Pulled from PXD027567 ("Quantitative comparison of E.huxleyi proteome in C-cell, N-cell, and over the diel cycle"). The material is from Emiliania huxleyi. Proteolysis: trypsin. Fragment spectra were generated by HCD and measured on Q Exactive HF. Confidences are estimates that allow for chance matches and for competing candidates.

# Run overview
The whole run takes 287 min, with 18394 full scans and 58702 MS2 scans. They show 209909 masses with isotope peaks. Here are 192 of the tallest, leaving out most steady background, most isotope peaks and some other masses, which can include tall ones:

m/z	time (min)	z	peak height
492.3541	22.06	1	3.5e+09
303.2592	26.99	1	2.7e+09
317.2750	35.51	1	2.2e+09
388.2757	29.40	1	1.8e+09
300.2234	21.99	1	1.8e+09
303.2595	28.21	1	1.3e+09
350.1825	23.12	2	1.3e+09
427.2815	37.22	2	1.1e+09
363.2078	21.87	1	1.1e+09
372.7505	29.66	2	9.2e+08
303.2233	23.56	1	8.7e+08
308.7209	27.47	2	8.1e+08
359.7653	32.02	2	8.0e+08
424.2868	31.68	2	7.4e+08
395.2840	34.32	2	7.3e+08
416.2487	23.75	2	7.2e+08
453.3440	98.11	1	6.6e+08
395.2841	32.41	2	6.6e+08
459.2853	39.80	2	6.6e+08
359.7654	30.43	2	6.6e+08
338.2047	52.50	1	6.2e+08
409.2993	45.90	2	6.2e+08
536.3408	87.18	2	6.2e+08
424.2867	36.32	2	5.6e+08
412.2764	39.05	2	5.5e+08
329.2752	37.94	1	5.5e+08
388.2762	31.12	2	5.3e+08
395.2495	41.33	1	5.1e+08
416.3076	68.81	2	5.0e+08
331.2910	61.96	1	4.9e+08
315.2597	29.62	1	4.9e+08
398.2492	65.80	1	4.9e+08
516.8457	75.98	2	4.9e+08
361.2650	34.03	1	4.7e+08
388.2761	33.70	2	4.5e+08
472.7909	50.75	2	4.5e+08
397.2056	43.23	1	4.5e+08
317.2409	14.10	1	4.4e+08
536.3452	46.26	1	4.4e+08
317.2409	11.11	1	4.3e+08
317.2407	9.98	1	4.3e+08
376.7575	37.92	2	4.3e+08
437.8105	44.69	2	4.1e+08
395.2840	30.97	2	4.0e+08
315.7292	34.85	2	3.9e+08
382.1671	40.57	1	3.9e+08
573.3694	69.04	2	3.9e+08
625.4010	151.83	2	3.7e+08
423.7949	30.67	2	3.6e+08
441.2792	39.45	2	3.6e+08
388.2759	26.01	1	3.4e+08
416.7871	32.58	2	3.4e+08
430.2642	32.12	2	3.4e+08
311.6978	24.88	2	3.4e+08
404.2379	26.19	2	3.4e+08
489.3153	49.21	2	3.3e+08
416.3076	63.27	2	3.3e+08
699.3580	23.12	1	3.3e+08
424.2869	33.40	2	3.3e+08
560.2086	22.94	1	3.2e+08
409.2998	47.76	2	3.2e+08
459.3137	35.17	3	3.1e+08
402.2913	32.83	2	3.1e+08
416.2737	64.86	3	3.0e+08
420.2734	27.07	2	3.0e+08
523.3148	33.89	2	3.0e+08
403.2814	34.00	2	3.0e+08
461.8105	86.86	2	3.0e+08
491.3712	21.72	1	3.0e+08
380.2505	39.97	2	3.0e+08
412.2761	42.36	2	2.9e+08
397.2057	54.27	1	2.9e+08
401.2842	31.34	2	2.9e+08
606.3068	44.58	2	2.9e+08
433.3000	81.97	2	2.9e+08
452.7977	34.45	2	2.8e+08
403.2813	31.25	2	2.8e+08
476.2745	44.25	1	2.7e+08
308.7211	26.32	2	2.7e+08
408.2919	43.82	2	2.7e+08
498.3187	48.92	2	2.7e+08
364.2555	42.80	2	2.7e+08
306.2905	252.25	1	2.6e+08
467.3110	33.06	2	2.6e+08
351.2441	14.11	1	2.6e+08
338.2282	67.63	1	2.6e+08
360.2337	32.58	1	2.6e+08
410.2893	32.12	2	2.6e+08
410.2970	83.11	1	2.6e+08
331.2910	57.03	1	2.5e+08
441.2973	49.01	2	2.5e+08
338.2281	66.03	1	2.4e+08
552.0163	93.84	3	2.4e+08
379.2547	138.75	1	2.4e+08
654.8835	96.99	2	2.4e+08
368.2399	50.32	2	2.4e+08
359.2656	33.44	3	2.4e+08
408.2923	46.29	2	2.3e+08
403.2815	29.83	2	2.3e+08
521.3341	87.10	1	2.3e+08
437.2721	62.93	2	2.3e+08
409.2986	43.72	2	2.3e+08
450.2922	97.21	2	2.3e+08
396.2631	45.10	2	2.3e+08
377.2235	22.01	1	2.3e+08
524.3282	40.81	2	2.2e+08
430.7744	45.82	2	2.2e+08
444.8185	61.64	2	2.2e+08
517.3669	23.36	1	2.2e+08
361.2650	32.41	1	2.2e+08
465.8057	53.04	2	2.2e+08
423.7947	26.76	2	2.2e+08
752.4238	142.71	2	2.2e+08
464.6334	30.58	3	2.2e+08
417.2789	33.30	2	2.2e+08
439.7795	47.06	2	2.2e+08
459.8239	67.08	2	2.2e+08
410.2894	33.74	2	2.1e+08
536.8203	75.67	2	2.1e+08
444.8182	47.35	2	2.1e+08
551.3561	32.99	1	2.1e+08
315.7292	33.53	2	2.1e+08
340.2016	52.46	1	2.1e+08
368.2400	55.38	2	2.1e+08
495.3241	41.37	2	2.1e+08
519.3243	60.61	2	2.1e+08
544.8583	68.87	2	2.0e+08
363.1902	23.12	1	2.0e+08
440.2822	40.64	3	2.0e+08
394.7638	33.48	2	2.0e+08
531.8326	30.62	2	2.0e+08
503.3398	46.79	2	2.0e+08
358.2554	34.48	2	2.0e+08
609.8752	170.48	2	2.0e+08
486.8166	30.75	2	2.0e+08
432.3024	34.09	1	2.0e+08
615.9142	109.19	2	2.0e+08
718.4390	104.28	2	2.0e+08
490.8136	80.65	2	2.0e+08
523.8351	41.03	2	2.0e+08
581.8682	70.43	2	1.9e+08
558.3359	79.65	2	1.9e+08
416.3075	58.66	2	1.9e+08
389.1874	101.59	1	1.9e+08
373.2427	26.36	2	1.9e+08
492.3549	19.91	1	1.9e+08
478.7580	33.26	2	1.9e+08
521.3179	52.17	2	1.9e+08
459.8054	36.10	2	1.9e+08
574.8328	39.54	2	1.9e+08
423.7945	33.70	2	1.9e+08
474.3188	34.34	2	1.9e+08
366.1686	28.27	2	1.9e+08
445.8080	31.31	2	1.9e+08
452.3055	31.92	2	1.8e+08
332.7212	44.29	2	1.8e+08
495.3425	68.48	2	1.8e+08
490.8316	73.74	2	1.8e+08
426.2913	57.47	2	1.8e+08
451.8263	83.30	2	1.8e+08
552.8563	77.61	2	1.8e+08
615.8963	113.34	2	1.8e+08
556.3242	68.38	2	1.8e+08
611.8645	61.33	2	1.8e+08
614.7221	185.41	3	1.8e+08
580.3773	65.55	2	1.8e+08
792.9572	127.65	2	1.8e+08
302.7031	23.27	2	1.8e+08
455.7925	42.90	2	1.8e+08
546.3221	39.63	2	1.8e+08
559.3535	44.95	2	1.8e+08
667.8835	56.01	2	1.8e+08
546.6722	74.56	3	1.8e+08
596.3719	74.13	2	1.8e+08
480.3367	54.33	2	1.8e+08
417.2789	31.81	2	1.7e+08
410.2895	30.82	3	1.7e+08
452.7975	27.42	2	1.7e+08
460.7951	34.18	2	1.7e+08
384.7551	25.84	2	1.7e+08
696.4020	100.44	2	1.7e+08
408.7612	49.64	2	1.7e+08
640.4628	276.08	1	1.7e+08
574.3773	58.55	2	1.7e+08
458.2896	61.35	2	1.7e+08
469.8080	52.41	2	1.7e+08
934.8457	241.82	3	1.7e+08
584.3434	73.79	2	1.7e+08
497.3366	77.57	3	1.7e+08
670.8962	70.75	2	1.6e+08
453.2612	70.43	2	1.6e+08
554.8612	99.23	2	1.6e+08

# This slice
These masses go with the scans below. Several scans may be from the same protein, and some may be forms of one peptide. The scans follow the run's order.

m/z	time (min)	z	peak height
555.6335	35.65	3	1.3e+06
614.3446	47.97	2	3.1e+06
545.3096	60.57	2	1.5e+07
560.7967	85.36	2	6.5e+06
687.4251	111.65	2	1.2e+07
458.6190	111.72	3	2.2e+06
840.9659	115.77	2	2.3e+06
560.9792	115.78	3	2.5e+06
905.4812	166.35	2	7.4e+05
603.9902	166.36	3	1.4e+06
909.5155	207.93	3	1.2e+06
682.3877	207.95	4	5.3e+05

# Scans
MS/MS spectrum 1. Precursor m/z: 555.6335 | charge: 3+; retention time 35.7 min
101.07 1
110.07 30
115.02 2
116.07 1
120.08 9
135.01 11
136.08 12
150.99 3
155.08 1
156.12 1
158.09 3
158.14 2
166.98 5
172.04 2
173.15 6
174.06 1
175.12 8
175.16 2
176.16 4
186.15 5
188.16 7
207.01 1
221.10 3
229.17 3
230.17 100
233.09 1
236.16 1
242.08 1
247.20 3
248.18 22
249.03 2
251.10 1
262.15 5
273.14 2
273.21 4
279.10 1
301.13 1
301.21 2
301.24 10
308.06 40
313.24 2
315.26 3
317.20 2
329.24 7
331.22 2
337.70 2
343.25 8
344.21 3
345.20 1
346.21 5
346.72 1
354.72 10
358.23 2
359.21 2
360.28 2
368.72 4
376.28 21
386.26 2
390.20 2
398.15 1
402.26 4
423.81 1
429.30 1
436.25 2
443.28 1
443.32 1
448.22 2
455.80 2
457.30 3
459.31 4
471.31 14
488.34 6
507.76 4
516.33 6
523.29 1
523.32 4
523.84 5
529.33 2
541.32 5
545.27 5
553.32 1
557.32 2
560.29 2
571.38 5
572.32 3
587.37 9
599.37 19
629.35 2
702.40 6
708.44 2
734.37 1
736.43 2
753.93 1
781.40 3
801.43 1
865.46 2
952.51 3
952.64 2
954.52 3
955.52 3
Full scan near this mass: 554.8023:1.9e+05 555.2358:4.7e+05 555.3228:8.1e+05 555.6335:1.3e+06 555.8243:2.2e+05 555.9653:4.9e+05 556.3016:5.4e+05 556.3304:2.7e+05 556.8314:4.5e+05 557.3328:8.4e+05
Matches:
1. [+229.1629]-LQQHYDAGM[+15.9949]K[+229.1629] [0.99]
Source protein: Glucose-6-phosphate isomerase (EHUX00137_LOCUS16099, A0A7S3S8E4)
Interpreted peaks: [(101.07, "Q immonium"), (110.07, "H immonium"), (136.08, "Y immonium"), (230.17, "intact tag"), (315.26, "a1"), (343.25, "b1"), (368.72, "b4^2+"), (376.28, "y1"), (443.32, "a2"), (459.31, "y2-CH4SO"), (471.31, "b2"), (507.76, "b6^2+"), (516.33, "y3-CH4SO"), (523.32, "y2"), (571.38, "a3"), (587.37, "y4-CH4SO"), (599.37, "b3"), (702.40, "y5-CH4SO"), (708.44, "a4"), (736.43, "b4"), (865.46, "y6-CH4SO")]

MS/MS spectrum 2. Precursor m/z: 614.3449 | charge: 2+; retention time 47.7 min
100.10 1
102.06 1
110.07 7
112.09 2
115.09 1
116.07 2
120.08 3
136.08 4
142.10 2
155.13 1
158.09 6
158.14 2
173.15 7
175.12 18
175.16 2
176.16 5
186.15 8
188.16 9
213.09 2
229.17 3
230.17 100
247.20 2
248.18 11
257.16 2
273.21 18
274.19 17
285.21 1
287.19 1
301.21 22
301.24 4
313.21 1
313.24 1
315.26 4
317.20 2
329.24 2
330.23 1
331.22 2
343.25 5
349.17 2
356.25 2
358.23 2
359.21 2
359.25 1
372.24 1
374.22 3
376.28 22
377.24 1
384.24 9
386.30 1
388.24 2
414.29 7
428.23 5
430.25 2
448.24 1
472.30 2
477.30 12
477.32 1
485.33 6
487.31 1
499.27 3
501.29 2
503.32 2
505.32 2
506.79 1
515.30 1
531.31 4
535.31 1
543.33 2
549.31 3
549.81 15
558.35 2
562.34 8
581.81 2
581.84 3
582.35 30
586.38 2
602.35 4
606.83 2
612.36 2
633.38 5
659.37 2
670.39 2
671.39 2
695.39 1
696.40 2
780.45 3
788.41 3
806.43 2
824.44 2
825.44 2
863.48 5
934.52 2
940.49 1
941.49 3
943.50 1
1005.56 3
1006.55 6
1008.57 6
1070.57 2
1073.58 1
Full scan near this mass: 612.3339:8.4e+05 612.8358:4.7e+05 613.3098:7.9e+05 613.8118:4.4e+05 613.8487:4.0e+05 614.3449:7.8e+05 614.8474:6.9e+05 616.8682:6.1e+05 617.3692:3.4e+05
Matches:
1. [+229.1629]-AM[+15.9949]FAGEK[+229.1629] [0.90]
Source protein: Glucose-6-phosphate isomerase (EHUX00137_LOCUS16099, A0A7S3S8E4)
Interpreted peaks: [(102.06, "E immonium"), (120.08, "F immonium"), (230.17, "intact tag"), (273.21, "a1"), (301.21, "b1"), (359.25, "y1-NH3"), (376.28, "y1"), (384.24, "b2-CH4SO"), (448.24, "b2"), (487.31, "y2-H2O"), (505.32, "y2"), (531.31, "b3-CH4SO"), (562.34, "y3"), (582.35, "prec-CH4SO^2+"), (602.35, "b4-CH4SO"), (633.38, "y4"), (659.37, "b5-CH4SO"), (780.45, "y5"), (788.41, "b6-CH4SO"), (863.48, "y6-CH4SO")]

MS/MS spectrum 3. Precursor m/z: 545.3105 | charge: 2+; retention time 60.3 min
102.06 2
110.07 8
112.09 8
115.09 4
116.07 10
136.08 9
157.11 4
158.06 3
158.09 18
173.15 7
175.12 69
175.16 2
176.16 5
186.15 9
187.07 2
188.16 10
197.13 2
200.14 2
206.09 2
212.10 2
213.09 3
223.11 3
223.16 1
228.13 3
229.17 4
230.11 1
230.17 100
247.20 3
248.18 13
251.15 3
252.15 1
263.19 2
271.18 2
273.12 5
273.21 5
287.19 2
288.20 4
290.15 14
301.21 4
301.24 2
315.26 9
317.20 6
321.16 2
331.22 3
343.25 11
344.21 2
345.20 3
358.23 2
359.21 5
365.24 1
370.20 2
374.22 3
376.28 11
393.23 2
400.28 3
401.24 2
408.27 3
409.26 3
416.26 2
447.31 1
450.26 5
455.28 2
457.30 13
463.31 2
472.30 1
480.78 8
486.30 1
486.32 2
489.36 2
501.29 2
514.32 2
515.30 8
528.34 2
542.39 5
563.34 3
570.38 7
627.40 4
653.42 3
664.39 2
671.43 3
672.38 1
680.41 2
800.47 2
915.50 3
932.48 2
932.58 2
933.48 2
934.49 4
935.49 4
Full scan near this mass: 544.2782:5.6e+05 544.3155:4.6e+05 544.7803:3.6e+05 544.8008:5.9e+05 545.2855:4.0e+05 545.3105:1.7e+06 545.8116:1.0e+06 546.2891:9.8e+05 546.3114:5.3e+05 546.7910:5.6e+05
Matches:
1. [+229.1629]-INLTEDR [0.95]
Source protein: Glucose-6-phosphate isomerase (EHUX00137_LOCUS16099, A0A7S3S8E4)
Interpreted peaks: [(102.06, "E immonium"), (112.09, "R-NH3 immonium"), (157.11, "y1-H2O"), (158.09, "y1-NH3"), (175.12, "y1"), (230.17, "intact tag"), (273.12, "y2-NH3"), (290.15, "y2"), (315.26, "a1"), (343.25, "b1"), (457.30, "b2"), (542.39, "a3"), (570.38, "b3"), (653.42, "b4-H2O"), (671.43, "b4"), (800.47, "b5"), (915.50, "b6")]

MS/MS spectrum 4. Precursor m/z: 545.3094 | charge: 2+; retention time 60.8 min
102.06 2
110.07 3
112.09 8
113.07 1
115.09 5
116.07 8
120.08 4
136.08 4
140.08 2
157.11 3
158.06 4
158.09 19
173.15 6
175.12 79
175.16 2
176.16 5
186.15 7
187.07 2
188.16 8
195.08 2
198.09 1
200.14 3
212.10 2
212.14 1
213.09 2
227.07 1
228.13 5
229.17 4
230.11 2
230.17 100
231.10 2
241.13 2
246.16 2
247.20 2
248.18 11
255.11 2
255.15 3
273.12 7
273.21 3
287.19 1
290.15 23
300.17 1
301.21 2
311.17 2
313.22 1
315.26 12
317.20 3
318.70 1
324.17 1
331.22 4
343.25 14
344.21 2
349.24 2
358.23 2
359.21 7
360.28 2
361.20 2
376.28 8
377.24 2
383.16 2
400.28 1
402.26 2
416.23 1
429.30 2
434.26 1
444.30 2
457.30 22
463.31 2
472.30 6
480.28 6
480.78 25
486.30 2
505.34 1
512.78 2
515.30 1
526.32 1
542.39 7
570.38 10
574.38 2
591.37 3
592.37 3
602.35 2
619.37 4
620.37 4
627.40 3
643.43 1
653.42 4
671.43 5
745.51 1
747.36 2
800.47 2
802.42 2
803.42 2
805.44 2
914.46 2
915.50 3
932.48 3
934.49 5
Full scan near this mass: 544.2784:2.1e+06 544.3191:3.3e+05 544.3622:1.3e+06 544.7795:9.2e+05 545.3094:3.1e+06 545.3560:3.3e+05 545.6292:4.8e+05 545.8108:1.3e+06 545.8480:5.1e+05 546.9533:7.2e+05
The same precursor as scan 3. Shared peaks include scan 3's b1, b2, b3, b4, b5, b6, y1 and y2.
Matches:
1. [+229.1629]-INLTEDR [0.98]
Source protein: Glucose-6-phosphate isomerase (EHUX00137_LOCUS16099, A0A7S3S8E4)
Interpreted peaks: [(102.06, "E immonium"), (112.09, "R-NH3 immonium"), (157.11, "y1-H2O"), (158.09, "y1-NH3"), (175.12, "y1"), (230.17, "intact tag"), (273.12, "y2-NH3"), (290.15, "y2"), (315.26, "a1"), (343.25, "b1"), (429.30, "a2"), (457.30, "b2"), (542.39, "a3"), (570.38, "b3"), (643.43, "a4"), (653.42, "b4-H2O"), (671.43, "b4"), (747.36, "y6"), (800.47, "b5"), (915.50, "b6")]

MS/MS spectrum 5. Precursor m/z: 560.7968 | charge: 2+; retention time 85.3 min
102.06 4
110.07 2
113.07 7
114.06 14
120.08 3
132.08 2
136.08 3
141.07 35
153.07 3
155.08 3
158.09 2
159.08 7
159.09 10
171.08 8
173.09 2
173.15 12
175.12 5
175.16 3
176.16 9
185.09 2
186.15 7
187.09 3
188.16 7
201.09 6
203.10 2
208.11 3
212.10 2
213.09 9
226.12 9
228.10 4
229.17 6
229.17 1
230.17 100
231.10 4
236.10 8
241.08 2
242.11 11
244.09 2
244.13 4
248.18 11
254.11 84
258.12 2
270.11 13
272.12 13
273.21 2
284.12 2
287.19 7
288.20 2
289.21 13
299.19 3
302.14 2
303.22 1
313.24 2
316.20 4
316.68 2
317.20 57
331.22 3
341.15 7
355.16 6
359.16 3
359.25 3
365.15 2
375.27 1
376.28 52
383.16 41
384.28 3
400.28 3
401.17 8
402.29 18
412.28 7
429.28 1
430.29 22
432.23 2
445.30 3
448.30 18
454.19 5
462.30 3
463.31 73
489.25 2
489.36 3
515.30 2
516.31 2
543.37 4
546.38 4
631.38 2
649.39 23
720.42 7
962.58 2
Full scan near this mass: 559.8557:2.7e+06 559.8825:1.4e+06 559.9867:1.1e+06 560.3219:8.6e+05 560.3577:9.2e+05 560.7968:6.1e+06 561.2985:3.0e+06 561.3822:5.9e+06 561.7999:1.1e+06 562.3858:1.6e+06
Matches:
1. [+42.0106]-AGTEAWSK[+229.1629] [0.99]
Source protein: Glucose-6-phosphate isomerase (EHUX00137_LOCUS16099, A0A7S3S8E4)
Interpreted peaks: [(102.06, "E immonium"), (114.06, "b1"), (141.07, "int(GT-H2O)"), (153.07, "b2-H2O"), (159.08, "int(GT)"), (159.09, "W immonium"), (171.08, "b2"), (173.09, "int(EA-CO)"), (201.09, "int(EA)"), (203.10, "int(TE-CO)"), (213.09, "int(TE-H2O)"), (230.17, "intact tag"), (231.10, "int(TE)"), (244.13, "a3"), (254.11, "b3-H2O"), (258.12, "int(AW)"), (272.12, "b3"), (284.12, "int(TEA-H2O)"), (302.14, "int(TEA)"), (359.16, "int(GTEA)"), (359.25, "y1-NH3"), (376.28, "y1"), (383.16, "b4-H2O"), (401.17, "b4"), (445.30, "y2-H2O"), (454.19, "b5-H2O"), (463.31, "y2"), (631.38, "y3-H2O"), (649.39, "y3"), (720.42, "y4")]

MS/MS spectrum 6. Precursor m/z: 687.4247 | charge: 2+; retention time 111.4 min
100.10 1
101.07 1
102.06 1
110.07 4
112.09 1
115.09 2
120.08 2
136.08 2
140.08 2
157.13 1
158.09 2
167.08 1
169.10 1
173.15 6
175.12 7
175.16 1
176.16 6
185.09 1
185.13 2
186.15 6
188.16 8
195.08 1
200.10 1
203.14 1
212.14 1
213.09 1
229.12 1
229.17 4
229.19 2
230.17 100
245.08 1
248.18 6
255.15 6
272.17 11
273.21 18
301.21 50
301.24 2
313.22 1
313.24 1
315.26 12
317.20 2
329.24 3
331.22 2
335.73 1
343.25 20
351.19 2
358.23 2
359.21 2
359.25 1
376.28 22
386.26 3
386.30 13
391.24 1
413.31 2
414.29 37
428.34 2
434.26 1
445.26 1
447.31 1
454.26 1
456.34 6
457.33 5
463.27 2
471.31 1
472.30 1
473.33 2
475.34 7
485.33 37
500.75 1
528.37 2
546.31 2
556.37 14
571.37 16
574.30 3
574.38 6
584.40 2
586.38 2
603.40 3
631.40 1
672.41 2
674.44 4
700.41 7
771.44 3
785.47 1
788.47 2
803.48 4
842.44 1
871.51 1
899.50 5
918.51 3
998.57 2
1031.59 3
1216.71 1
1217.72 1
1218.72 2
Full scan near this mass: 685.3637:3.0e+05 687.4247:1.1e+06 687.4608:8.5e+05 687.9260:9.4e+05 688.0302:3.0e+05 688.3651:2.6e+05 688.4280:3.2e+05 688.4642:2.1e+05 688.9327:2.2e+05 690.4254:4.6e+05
Matches:
1. [+229.1629]-LIDEAQVK[+229.1629] [0.99]
Source protein: Glucose-6-phosphate isomerase (EHUX00137_LOCUS16099, A0A7S3S8E4)
Interpreted peaks: [(101.07, "Q immonium"), (102.06, "E immonium"), (230.17, "intact tag"), (315.26, "a1"), (343.25, "b1"), (359.25, "y1-NH3"), (376.28, "y1"), (428.34, "a2"), (456.34, "b2"), (457.33, "y2-H2O"), (475.34, "y2"), (571.37, "b3"), (586.38, "y3-NH3"), (603.40, "y3"), (672.41, "a4"), (674.44, "y4"), (700.41, "b4"), (771.44, "b5"), (785.47, "y5-H2O"), (803.48, "y5"), (871.51, "a6"), (899.50, "b6"), (918.51, "y6"), (998.57, "b7"), (1031.59, "y7")]

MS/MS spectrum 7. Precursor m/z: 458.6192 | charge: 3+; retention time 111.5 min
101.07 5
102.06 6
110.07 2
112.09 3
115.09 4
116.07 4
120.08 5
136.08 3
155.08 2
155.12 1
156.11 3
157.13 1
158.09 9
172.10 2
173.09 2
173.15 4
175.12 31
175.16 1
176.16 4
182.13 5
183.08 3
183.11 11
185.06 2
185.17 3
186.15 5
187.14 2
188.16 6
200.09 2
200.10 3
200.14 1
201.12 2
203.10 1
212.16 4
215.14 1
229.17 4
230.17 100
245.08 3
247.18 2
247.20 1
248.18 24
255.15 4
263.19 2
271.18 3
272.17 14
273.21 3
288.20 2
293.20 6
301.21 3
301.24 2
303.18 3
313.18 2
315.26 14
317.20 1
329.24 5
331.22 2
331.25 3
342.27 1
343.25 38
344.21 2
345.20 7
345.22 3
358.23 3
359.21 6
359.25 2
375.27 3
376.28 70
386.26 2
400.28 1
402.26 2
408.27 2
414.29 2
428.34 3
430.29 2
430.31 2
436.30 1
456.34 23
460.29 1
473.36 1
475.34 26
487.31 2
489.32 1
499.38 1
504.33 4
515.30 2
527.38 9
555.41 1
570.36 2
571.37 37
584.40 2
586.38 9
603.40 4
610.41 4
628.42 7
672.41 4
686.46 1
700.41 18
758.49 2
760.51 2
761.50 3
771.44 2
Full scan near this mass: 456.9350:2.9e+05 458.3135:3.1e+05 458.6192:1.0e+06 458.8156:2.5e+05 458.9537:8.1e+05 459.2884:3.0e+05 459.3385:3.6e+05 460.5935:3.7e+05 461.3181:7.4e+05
The same neutral mass as scan 6, in a different charge state and at about the same time. Shared peaks include scan 6's b1, b2, b3, b4, b5, y1, y2 and y3.
Matches:
1. [+229.1629]-LIDEAQVK[+229.1629] [0.99]
Source protein: Glucose-6-phosphate isomerase (EHUX00137_LOCUS16099, A0A7S3S8E4)
Interpreted peaks: [(101.07, "Q immonium"), (102.06, "E immonium"), (230.17, "intact tag"), (315.26, "a1"), (343.25, "b1"), (359.25, "y1-NH3"), (376.28, "y1"), (428.34, "a2"), (456.34, "b2"), (475.34, "y2"), (571.37, "b3"), (586.38, "y3-NH3"), (603.40, "y3"), (672.41, "a4"), (700.41, "b4"), (771.44, "b5")]

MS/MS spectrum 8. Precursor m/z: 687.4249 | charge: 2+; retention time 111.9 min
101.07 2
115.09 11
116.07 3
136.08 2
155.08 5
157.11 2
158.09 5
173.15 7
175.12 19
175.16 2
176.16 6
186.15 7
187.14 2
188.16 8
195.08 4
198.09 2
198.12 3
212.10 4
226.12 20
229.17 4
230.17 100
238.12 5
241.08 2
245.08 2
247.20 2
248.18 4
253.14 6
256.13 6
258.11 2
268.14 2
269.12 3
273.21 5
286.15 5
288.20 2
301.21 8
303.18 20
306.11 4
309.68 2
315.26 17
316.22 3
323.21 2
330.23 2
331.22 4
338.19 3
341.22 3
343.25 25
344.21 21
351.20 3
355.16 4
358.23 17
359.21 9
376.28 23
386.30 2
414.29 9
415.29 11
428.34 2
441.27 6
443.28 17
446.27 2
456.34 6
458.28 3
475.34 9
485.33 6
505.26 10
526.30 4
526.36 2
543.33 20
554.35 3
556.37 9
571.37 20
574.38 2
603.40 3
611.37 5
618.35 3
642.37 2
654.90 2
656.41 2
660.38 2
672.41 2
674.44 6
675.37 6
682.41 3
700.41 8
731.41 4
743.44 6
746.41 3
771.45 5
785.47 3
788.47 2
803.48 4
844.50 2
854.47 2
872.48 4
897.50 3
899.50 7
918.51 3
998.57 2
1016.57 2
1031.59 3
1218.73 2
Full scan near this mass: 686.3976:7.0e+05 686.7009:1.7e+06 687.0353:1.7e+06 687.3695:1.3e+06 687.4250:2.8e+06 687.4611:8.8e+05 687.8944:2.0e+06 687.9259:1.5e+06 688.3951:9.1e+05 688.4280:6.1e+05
Same precursor as scan 6. Recurring here: that scan's b7, y1, y2, y3, y4, y5, y6 and y7.
Matches:
1. [+229.1629]-LIDEAQVK[+229.1629] [0.99]
Source protein: Glucose-6-phosphate isomerase (EHUX00137_LOCUS16099, A0A7S3S8E4)
Interpreted peaks: [(101.07, "Q immonium"), (230.17, "intact tag"), (315.26, "a1"), (343.25, "b1"), (376.28, "y1"), (428.34, "a2"), (456.34, "b2"), (475.34, "y2"), (571.37, "b3"), (603.40, "y3"), (672.41, "a4"), (674.44, "y4"), (700.41, "b4"), (771.45, "b5"), (785.47, "y5-H2O"), (803.48, "y5"), (899.50, "b6"), (918.51, "y6"), (998.57, "b7"), (1031.59, "y7")]

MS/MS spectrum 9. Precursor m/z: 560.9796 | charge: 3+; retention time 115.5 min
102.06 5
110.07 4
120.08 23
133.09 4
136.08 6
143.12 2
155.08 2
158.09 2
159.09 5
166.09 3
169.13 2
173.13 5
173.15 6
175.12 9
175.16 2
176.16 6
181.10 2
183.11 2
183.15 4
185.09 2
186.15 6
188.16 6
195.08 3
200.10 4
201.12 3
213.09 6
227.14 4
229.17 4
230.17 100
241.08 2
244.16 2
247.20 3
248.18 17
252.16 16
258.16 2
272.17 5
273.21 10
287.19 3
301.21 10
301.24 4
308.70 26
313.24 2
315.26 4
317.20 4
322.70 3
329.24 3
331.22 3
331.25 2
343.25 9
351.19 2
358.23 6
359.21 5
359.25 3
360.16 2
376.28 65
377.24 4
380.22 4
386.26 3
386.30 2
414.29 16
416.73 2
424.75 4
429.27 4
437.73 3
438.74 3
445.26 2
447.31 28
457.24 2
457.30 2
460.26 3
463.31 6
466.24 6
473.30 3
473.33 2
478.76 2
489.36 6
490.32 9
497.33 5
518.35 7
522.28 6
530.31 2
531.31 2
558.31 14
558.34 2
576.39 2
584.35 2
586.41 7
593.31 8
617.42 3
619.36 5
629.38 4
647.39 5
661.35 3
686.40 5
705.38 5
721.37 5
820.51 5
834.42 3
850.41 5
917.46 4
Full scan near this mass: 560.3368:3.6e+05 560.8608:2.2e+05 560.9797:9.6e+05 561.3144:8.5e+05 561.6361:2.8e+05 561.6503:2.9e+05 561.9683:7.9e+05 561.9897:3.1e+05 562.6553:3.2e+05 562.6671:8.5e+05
Matches:
1. [+229.1629]-GAAEFETVEAAK[+229.1629] [0.99]
Source protein: Uncharacterized protein (EMIHUDRAFT_432160, R1EJE6)
Interpreted peaks: [(102.06, "E immonium"), (120.08, "F immonium"), (230.17, "intact tag"), (287.19, "b1"), (358.23, "b2"), (359.25, "y1-NH3"), (376.28, "y1"), (429.27, "b3"), (447.31, "y2"), (518.35, "y3"), (530.31, "a4"), (558.31, "b4"), (629.38, "y4-H2O"), (647.39, "y4"), (705.38, "b5"), (834.42, "b6"), (917.46, "b7-H2O")]

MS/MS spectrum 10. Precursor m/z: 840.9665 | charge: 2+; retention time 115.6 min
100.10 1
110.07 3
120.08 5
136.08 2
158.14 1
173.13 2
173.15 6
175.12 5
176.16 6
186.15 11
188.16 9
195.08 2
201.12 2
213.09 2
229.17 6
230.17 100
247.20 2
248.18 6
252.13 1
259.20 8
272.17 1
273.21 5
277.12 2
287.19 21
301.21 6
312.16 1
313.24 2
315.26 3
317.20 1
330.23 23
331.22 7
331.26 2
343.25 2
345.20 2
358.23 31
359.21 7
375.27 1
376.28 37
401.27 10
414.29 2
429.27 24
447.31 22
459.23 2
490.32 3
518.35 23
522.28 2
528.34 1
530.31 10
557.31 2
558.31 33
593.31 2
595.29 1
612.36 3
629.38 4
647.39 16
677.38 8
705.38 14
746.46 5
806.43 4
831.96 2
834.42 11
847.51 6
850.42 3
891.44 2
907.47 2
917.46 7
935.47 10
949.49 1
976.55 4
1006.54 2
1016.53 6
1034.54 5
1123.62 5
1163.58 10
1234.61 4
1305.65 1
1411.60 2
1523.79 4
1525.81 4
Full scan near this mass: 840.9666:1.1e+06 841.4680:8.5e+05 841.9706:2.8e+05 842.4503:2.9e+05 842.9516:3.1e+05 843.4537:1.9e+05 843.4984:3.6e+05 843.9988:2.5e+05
The same neutral mass as scan 9, in a different charge state and at about the same time. The peaks in common include that scan's b3, b4, b5, b6, y1, y2, y3 and y4.
Matches:
1. [+229.1629]-GAAEFETVEAAK[+229.1629] [0.99]
Source protein: Uncharacterized protein (EMIHUDRAFT_432160, R1EJE6)
Interpreted peaks: [(120.08, "F immonium"), (173.13, "int(TV-CO)"), (201.12, "int(TV)"), (230.17, "intact tag"), (259.20, "a1"), (277.12, "int(EF)"), (287.19, "b1"), (330.23, "a2"), (358.23, "b2"), (376.28, "y1"), (401.27, "a3"), (429.27, "b3"), (447.31, "y2"), (518.35, "y3"), (530.31, "a4"), (558.31, "b4"), (629.38, "y4-H2O"), (647.39, "y4"), (677.38, "a5"), (705.38, "b5"), (746.46, "y5"), (806.43, "a6"), (831.96, "prec-H2O^2+"), (834.42, "b6"), (847.51, "y6"), (907.47, "a7"), (917.46, "b7-H2O"), (935.47, "b7"), (976.55, "y7"), (1006.54, "a8"), (1016.53, "b8-H2O"), (1034.54, "b8"), (1123.62, "y8"), (1163.58, "b9"), (1234.61, "b10"), (1305.65, "b11")]

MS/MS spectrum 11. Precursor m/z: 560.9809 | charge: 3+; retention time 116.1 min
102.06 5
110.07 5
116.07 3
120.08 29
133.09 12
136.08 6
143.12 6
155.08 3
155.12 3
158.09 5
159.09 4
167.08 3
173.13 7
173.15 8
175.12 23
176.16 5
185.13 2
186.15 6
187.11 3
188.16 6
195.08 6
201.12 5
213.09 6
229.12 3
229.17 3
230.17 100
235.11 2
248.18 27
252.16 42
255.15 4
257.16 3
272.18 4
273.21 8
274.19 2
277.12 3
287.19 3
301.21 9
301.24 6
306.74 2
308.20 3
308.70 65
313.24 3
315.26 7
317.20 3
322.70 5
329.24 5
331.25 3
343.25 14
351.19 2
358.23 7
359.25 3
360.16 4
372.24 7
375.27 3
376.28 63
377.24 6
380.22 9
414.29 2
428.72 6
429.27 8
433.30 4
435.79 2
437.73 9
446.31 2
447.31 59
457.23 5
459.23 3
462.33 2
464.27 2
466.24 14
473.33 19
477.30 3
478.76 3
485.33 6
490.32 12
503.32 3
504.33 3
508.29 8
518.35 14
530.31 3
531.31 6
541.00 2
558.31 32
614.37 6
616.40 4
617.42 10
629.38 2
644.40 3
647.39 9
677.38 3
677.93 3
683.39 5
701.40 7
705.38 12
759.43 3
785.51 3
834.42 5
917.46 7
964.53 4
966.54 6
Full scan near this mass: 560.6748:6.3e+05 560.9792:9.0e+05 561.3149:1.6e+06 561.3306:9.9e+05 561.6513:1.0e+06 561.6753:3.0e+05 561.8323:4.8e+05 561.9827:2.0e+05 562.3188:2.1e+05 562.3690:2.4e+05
Same neutral mass as scan 10, in a different charge state and at about the same time. The peaks in common include scan 10's b3, b4, b5, b6, y1, y2, y3 and y4.
Matches:
1. [+229.1629]-GAAEFETVEAAK[+229.1629] [0.99]
Source protein: Uncharacterized protein (EMIHUDRAFT_432160, R1EJE6)
Interpreted peaks: [(102.06, "E immonium"), (120.08, "F immonium"), (230.17, "intact tag"), (287.19, "b1"), (358.23, "b2"), (359.25, "y1-NH3"), (376.28, "y1"), (429.27, "b3"), (447.31, "y2"), (518.35, "y3"), (530.31, "a4"), (558.31, "b4"), (629.38, "y4-H2O"), (647.39, "y4"), (677.38, "a5"), (705.38, "b5"), (834.42, "b6"), (917.46, "b7-H2O")]

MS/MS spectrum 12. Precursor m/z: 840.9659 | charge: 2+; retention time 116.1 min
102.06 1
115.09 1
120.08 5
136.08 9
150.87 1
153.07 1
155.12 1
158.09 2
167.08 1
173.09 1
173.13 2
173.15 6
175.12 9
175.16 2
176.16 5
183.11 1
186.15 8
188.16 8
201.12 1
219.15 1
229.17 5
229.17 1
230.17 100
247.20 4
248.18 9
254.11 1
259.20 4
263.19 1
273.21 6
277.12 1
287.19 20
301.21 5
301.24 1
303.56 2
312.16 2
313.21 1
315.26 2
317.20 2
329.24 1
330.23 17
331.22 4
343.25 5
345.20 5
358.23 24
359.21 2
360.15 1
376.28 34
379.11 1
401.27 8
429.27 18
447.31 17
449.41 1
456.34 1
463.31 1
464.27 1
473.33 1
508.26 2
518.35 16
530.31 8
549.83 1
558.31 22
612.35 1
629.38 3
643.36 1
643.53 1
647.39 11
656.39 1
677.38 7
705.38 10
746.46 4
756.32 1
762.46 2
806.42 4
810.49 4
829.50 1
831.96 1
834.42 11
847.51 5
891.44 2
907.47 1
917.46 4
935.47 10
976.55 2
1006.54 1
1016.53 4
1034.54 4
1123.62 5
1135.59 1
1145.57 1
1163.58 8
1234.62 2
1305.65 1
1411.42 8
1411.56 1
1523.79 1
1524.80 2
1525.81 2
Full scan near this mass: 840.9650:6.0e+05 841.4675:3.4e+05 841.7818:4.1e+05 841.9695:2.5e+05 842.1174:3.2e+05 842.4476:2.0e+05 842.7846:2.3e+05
The same neutral mass as scan 9, in a different charge state. The peaks in common include scan 9's b3, b4, b5, b6, y1, y2, y3 and y4.
Matches:
1. [+229.1629]-GAAEFETVEAAK[+229.1629] [0.99]
Source protein: Uncharacterized protein (EMIHUDRAFT_432160, R1EJE6)
Interpreted peaks: [(102.06, "E immonium"), (120.08, "F immonium"), (173.13, "int(TV-CO)"), (183.11, "int(TV-H2O)"), (201.12, "int(TV)"), (230.17, "intact tag"), (259.20, "a1"), (277.12, "int(EF)"), (287.19, "b1"), (330.23, "a2"), (358.23, "b2"), (376.28, "y1"), (401.27, "a3"), (429.27, "b3"), (447.31, "y2"), (518.35, "y3"), (530.31, "a4"), (558.31, "b4"), (629.38, "y4-H2O"), (647.39, "y4"), (677.38, "a5"), (705.38, "b5"), (746.46, "y5"), (806.42, "a6"), (829.50, "y6-H2O"), (831.96, "prec-H2O^2+"), (834.42, "b6"), (847.51, "y6"), (907.47, "a7"), (917.46, "b7-H2O"), (935.47, "b7"), (976.55, "y7"), (1006.54, "a8"), (1016.53, "b8-H2O"), (1034.54, "b8"), (1123.62, "y8"), (1135.59, "a9"), (1145.57, "b9-H2O"), (1163.58, "b9"), (1234.62, "b10"), (1305.65, "b11")]

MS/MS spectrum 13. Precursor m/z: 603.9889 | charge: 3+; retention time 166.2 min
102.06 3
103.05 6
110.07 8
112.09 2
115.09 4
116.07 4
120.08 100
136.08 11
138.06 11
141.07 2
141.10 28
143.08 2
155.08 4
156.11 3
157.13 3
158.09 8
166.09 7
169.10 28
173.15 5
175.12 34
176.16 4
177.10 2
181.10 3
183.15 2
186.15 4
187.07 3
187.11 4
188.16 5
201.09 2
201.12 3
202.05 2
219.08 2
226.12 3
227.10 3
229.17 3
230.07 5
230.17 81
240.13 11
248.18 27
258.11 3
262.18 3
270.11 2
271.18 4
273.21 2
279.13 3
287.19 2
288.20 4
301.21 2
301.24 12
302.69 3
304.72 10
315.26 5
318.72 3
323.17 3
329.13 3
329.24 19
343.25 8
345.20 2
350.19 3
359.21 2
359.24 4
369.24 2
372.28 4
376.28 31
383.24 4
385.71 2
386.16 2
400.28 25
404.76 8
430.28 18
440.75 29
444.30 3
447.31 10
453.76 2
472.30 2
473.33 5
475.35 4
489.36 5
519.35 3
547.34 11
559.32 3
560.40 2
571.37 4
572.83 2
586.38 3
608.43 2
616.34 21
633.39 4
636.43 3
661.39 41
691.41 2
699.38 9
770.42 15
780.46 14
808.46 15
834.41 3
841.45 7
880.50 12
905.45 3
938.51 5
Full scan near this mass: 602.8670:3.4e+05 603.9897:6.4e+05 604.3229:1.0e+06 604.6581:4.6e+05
Matches:
1. [+229.1629]-VAFGGFPAAM[+15.9949]GEAAIR [0.99]
Source protein: Uncharacterized protein (EMIHUDRAFT_432160, R1EJE6)
Interpreted peaks: [(102.06, "E immonium"), (112.09, "R-NH3 immonium"), (120.08, "F immonium"), (158.09, "y1-NH3"), (175.12, "y1"), (230.17, "intact tag"), (240.13, "int(PAA)"), (258.11, "int(GEA)"), (271.18, "y2-NH3"), (288.20, "y2"), (301.24, "a1"), (329.24, "b1"), (359.24, "y3"), (372.28, "a2"), (400.28, "b2"), (430.28, "y4"), (519.35, "a3"), (547.34, "b3"), (559.32, "y5"), (616.34, "y6"), (633.39, "a5"), (661.39, "b5"), (699.38, "y7-CH4SO"), (770.42, "y8-CH4SO"), (780.46, "a6"), (808.46, "b6"), (834.41, "y8"), (841.45, "y9-CH4SO"), (905.45, "y9"), (938.51, "y10-CH4SO")]

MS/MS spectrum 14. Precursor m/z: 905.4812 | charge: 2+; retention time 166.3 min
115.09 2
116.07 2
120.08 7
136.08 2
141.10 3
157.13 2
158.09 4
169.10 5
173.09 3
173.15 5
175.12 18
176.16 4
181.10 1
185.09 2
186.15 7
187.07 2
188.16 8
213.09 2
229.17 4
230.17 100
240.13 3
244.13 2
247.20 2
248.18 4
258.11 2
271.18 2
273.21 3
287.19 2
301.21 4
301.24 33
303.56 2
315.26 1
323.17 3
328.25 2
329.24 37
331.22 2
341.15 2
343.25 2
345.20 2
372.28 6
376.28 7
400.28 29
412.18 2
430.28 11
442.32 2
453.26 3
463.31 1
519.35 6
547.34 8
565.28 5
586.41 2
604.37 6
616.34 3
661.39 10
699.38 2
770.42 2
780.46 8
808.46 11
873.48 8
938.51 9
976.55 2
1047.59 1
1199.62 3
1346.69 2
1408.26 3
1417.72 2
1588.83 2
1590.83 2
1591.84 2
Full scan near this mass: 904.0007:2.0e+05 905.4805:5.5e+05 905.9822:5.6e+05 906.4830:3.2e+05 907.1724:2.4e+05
The same neutral mass as scan 13, at another charge and at about the same time. The peaks in common include scan 13's b1, b2, b3, b5, b6, y1, y4 and y6.
Matches:
1. [+229.1629]-VAFGGFPAAM[+15.9949]GEAAIR [0.99]
Source protein: Uncharacterized protein (EMIHUDRAFT_432160, R1EJE6)
Interpreted peaks: [(120.08, "F immonium"), (141.10, "int(PA-CO)"), (158.09, "y1-NH3"), (169.10, "int(PA)"), (175.12, "y1"), (187.07, "int(GE)"), (230.17, "intact tag"), (240.13, "int(PAA)"), (258.11, "int(GEA)"), (271.18, "y2-NH3"), (301.24, "a1"), (329.24, "b1"), (372.28, "a2"), (400.28, "b2"), (430.28, "y4"), (519.35, "a3"), (547.34, "b3"), (604.37, "b4"), (616.34, "y6"), (661.39, "b5"), (699.38, "y7-CH4SO"), (770.42, "y8-CH4SO"), (780.46, "a6"), (808.46, "b6"), (873.48, "prec-CH4SO^2+"), (938.51, "y10-CH4SO"), (976.55, "b8"), (1047.59, "b9"), (1199.62, "y13-CH4SO"), (1346.69, "y14-CH4SO"), (1417.72, "y15-CH4SO")]

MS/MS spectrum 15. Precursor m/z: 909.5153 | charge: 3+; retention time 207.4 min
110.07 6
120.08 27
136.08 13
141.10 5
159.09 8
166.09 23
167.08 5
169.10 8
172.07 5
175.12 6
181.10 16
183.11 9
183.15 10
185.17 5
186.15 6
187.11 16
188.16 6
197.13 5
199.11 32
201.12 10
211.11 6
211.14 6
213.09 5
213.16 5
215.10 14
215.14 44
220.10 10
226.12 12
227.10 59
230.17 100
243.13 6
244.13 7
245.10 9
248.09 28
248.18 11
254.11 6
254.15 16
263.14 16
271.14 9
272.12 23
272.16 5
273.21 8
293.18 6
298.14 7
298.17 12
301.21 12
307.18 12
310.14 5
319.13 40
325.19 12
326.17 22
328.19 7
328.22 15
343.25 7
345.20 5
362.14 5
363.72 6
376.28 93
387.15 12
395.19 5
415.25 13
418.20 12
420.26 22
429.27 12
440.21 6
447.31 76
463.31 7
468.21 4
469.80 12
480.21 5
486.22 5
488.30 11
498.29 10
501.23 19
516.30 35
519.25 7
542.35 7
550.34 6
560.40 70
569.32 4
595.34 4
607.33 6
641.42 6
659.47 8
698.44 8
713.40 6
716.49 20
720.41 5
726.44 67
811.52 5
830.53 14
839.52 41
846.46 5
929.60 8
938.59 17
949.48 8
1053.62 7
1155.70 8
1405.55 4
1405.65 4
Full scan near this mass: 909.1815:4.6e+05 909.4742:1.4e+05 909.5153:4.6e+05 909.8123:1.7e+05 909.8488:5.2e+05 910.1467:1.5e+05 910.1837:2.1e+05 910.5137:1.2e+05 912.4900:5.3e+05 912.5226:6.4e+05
Matches:
1. [+229.1629]-ANTPILVDGVDVM[+15.9949]PEVNGVLAK[+229.1629] with an M+1 precursor [0.99]
Source protein: Glucose-6-phosphate isomerase (EHUX00137_LOCUS16099, A0A7S3S8E4)
Interpreted peaks: [(230.17, "intact tag"), (271.14, "int(VNG)"), (272.12, "int(VDG)"), (273.21, "a1"), (301.21, "b1"), (326.17, "int(PEV)"), (328.19, "int(LVD)"), (362.14, "int(DVM[+15.9949])"), (376.28, "y1"), (387.15, "int(DGVD)"), (415.25, "b2"), (440.21, "int(PEVN)"), (447.31, "y2"), (488.30, "a3"), (498.29, "b3-H2O"), (516.30, "b3"), (560.40, "y3"), (595.34, "b4-H2O"), (659.47, "y4"), (698.44, "a5"), (716.49, "y5"), (726.44, "b5"), (811.52, "a6"), (830.53, "y6"), (839.52, "b6"), (929.60, "y7"), (938.59, "b7"), (1053.62, "b8"), (1155.70, "y9")]

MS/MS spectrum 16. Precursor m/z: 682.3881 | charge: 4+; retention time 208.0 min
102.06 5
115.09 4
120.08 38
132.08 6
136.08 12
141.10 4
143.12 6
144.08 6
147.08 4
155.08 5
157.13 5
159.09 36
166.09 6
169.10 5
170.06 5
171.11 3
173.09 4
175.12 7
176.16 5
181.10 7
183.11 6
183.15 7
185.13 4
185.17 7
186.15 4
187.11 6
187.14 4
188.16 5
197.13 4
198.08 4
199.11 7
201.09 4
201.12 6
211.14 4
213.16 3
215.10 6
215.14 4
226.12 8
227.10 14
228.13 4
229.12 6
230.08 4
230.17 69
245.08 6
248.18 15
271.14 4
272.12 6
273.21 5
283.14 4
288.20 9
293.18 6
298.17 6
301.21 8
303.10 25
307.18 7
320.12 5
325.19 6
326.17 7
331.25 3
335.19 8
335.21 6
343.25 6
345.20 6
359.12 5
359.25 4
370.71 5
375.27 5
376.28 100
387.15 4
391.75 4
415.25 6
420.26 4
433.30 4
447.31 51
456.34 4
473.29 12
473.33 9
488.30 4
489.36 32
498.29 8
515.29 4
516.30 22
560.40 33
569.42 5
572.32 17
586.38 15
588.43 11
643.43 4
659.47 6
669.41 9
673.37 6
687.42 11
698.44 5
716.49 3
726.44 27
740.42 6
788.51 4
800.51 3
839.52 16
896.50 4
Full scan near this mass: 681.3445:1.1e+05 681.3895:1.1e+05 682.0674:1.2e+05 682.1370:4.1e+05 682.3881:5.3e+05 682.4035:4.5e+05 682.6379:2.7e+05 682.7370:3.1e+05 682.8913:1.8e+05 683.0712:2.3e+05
Matches:
1. [+229.1629]-ANTPILVDGVDVM[+15.9949]PEVNGVLAK[+229.1629] with an M+1 precursor [0.85]
2. other [0.15]
Source protein: Glucose-6-phosphate isomerase (EHUX00137_LOCUS16099, A0A7S3S8E4)
Interpreted peaks: [(102.06, "E immonium"), (230.17, "intact tag"), (271.14, "int(VNG)"), (272.12, "int(VDG)"), (273.21, "a1"), (301.21, "b1"), (326.17, "int(PEV)"), (359.25, "y1-NH3"), (376.28, "y1"), (387.15, "int(DGVD)"), (415.25, "b2"), (447.31, "y2"), (488.30, "a3"), (498.29, "b3-H2O"), (516.30, "b3"), (560.40, "y3"), (659.47, "y4"), (698.44, "a5"), (716.49, "y5"), (726.44, "b5"), (839.52, "b6")]

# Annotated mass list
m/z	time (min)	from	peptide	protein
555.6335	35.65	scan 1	[+229.1629]-LQQHYDAGM[+15.9949]K[+229.1629]	Glucose-6-phosphate isomerase (A0A7S3S8E4)
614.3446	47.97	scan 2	[+229.1629]-AM[+15.9949]FAGEK[+229.1629]	Glucose-6-phosphate isomerase (A0A7S3S8E4)
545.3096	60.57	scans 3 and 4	[+229.1629]-INLTEDR	Glucose-6-phosphate isomerase (A0A7S3S8E4)
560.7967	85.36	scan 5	[+42.0106]-AGTEAWSK[+229.1629]	Glucose-6-phosphate isomerase (A0A7S3S8E4)
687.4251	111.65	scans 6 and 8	[+229.1629]-LIDEAQVK[+229.1629]	Glucose-6-phosphate isomerase (A0A7S3S8E4)
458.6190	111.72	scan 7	[+229.1629]-LIDEAQVK[+229.1629]	Glucose-6-phosphate isomerase (A0A7S3S8E4)
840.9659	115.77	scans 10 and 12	[+229.1629]-GAAEFETVEAAK[+229.1629]	Uncharacterized protein (R1EJE6)
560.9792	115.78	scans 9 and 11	[+229.1629]-GAAEFETVEAAK[+229.1629]	Uncharacterized protein (R1EJE6)
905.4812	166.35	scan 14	[+229.1629]-VAFGGFPAAM[+15.9949]GEAAIR	Uncharacterized protein (R1EJE6)
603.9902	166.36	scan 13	[+229.1629]-VAFGGFPAAM[+15.9949]GEAAIR	Uncharacterized protein (R1EJE6)
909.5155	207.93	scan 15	[+229.1629]-ANTPILVDGVDVM[+15.9949]PEVNGVLAK[+229.1629] with an M+1 precursor	Glucose-6-phosphate isomerase (A0A7S3S8E4)
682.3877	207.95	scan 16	[+229.1629]-ANTPILVDGVDVM[+15.9949]PEVNGVLAK[+229.1629] with an M+1 precursor	Glucose-6-phosphate isomerase (A0A7S3S8E4)

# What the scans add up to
- Scans 1, 2, 3, 4, 5, 6, 7, 8, 15 and 16: 6 peptides of Glucose-6-phosphate isomerase (EHUX00137_LOCUS16099, A0A7S3S8E4). These scans cover residues 2-19, 64-71, 76-89 and 100-121 of its 555 residues.
- Scans 9, 10, 11, 12, 13 and 14: 2 peptides of Uncharacterized protein (EMIHUDRAFT_432160, R1EJE6). These scans cover residues 184-199 and 224-235 of its 257 residues.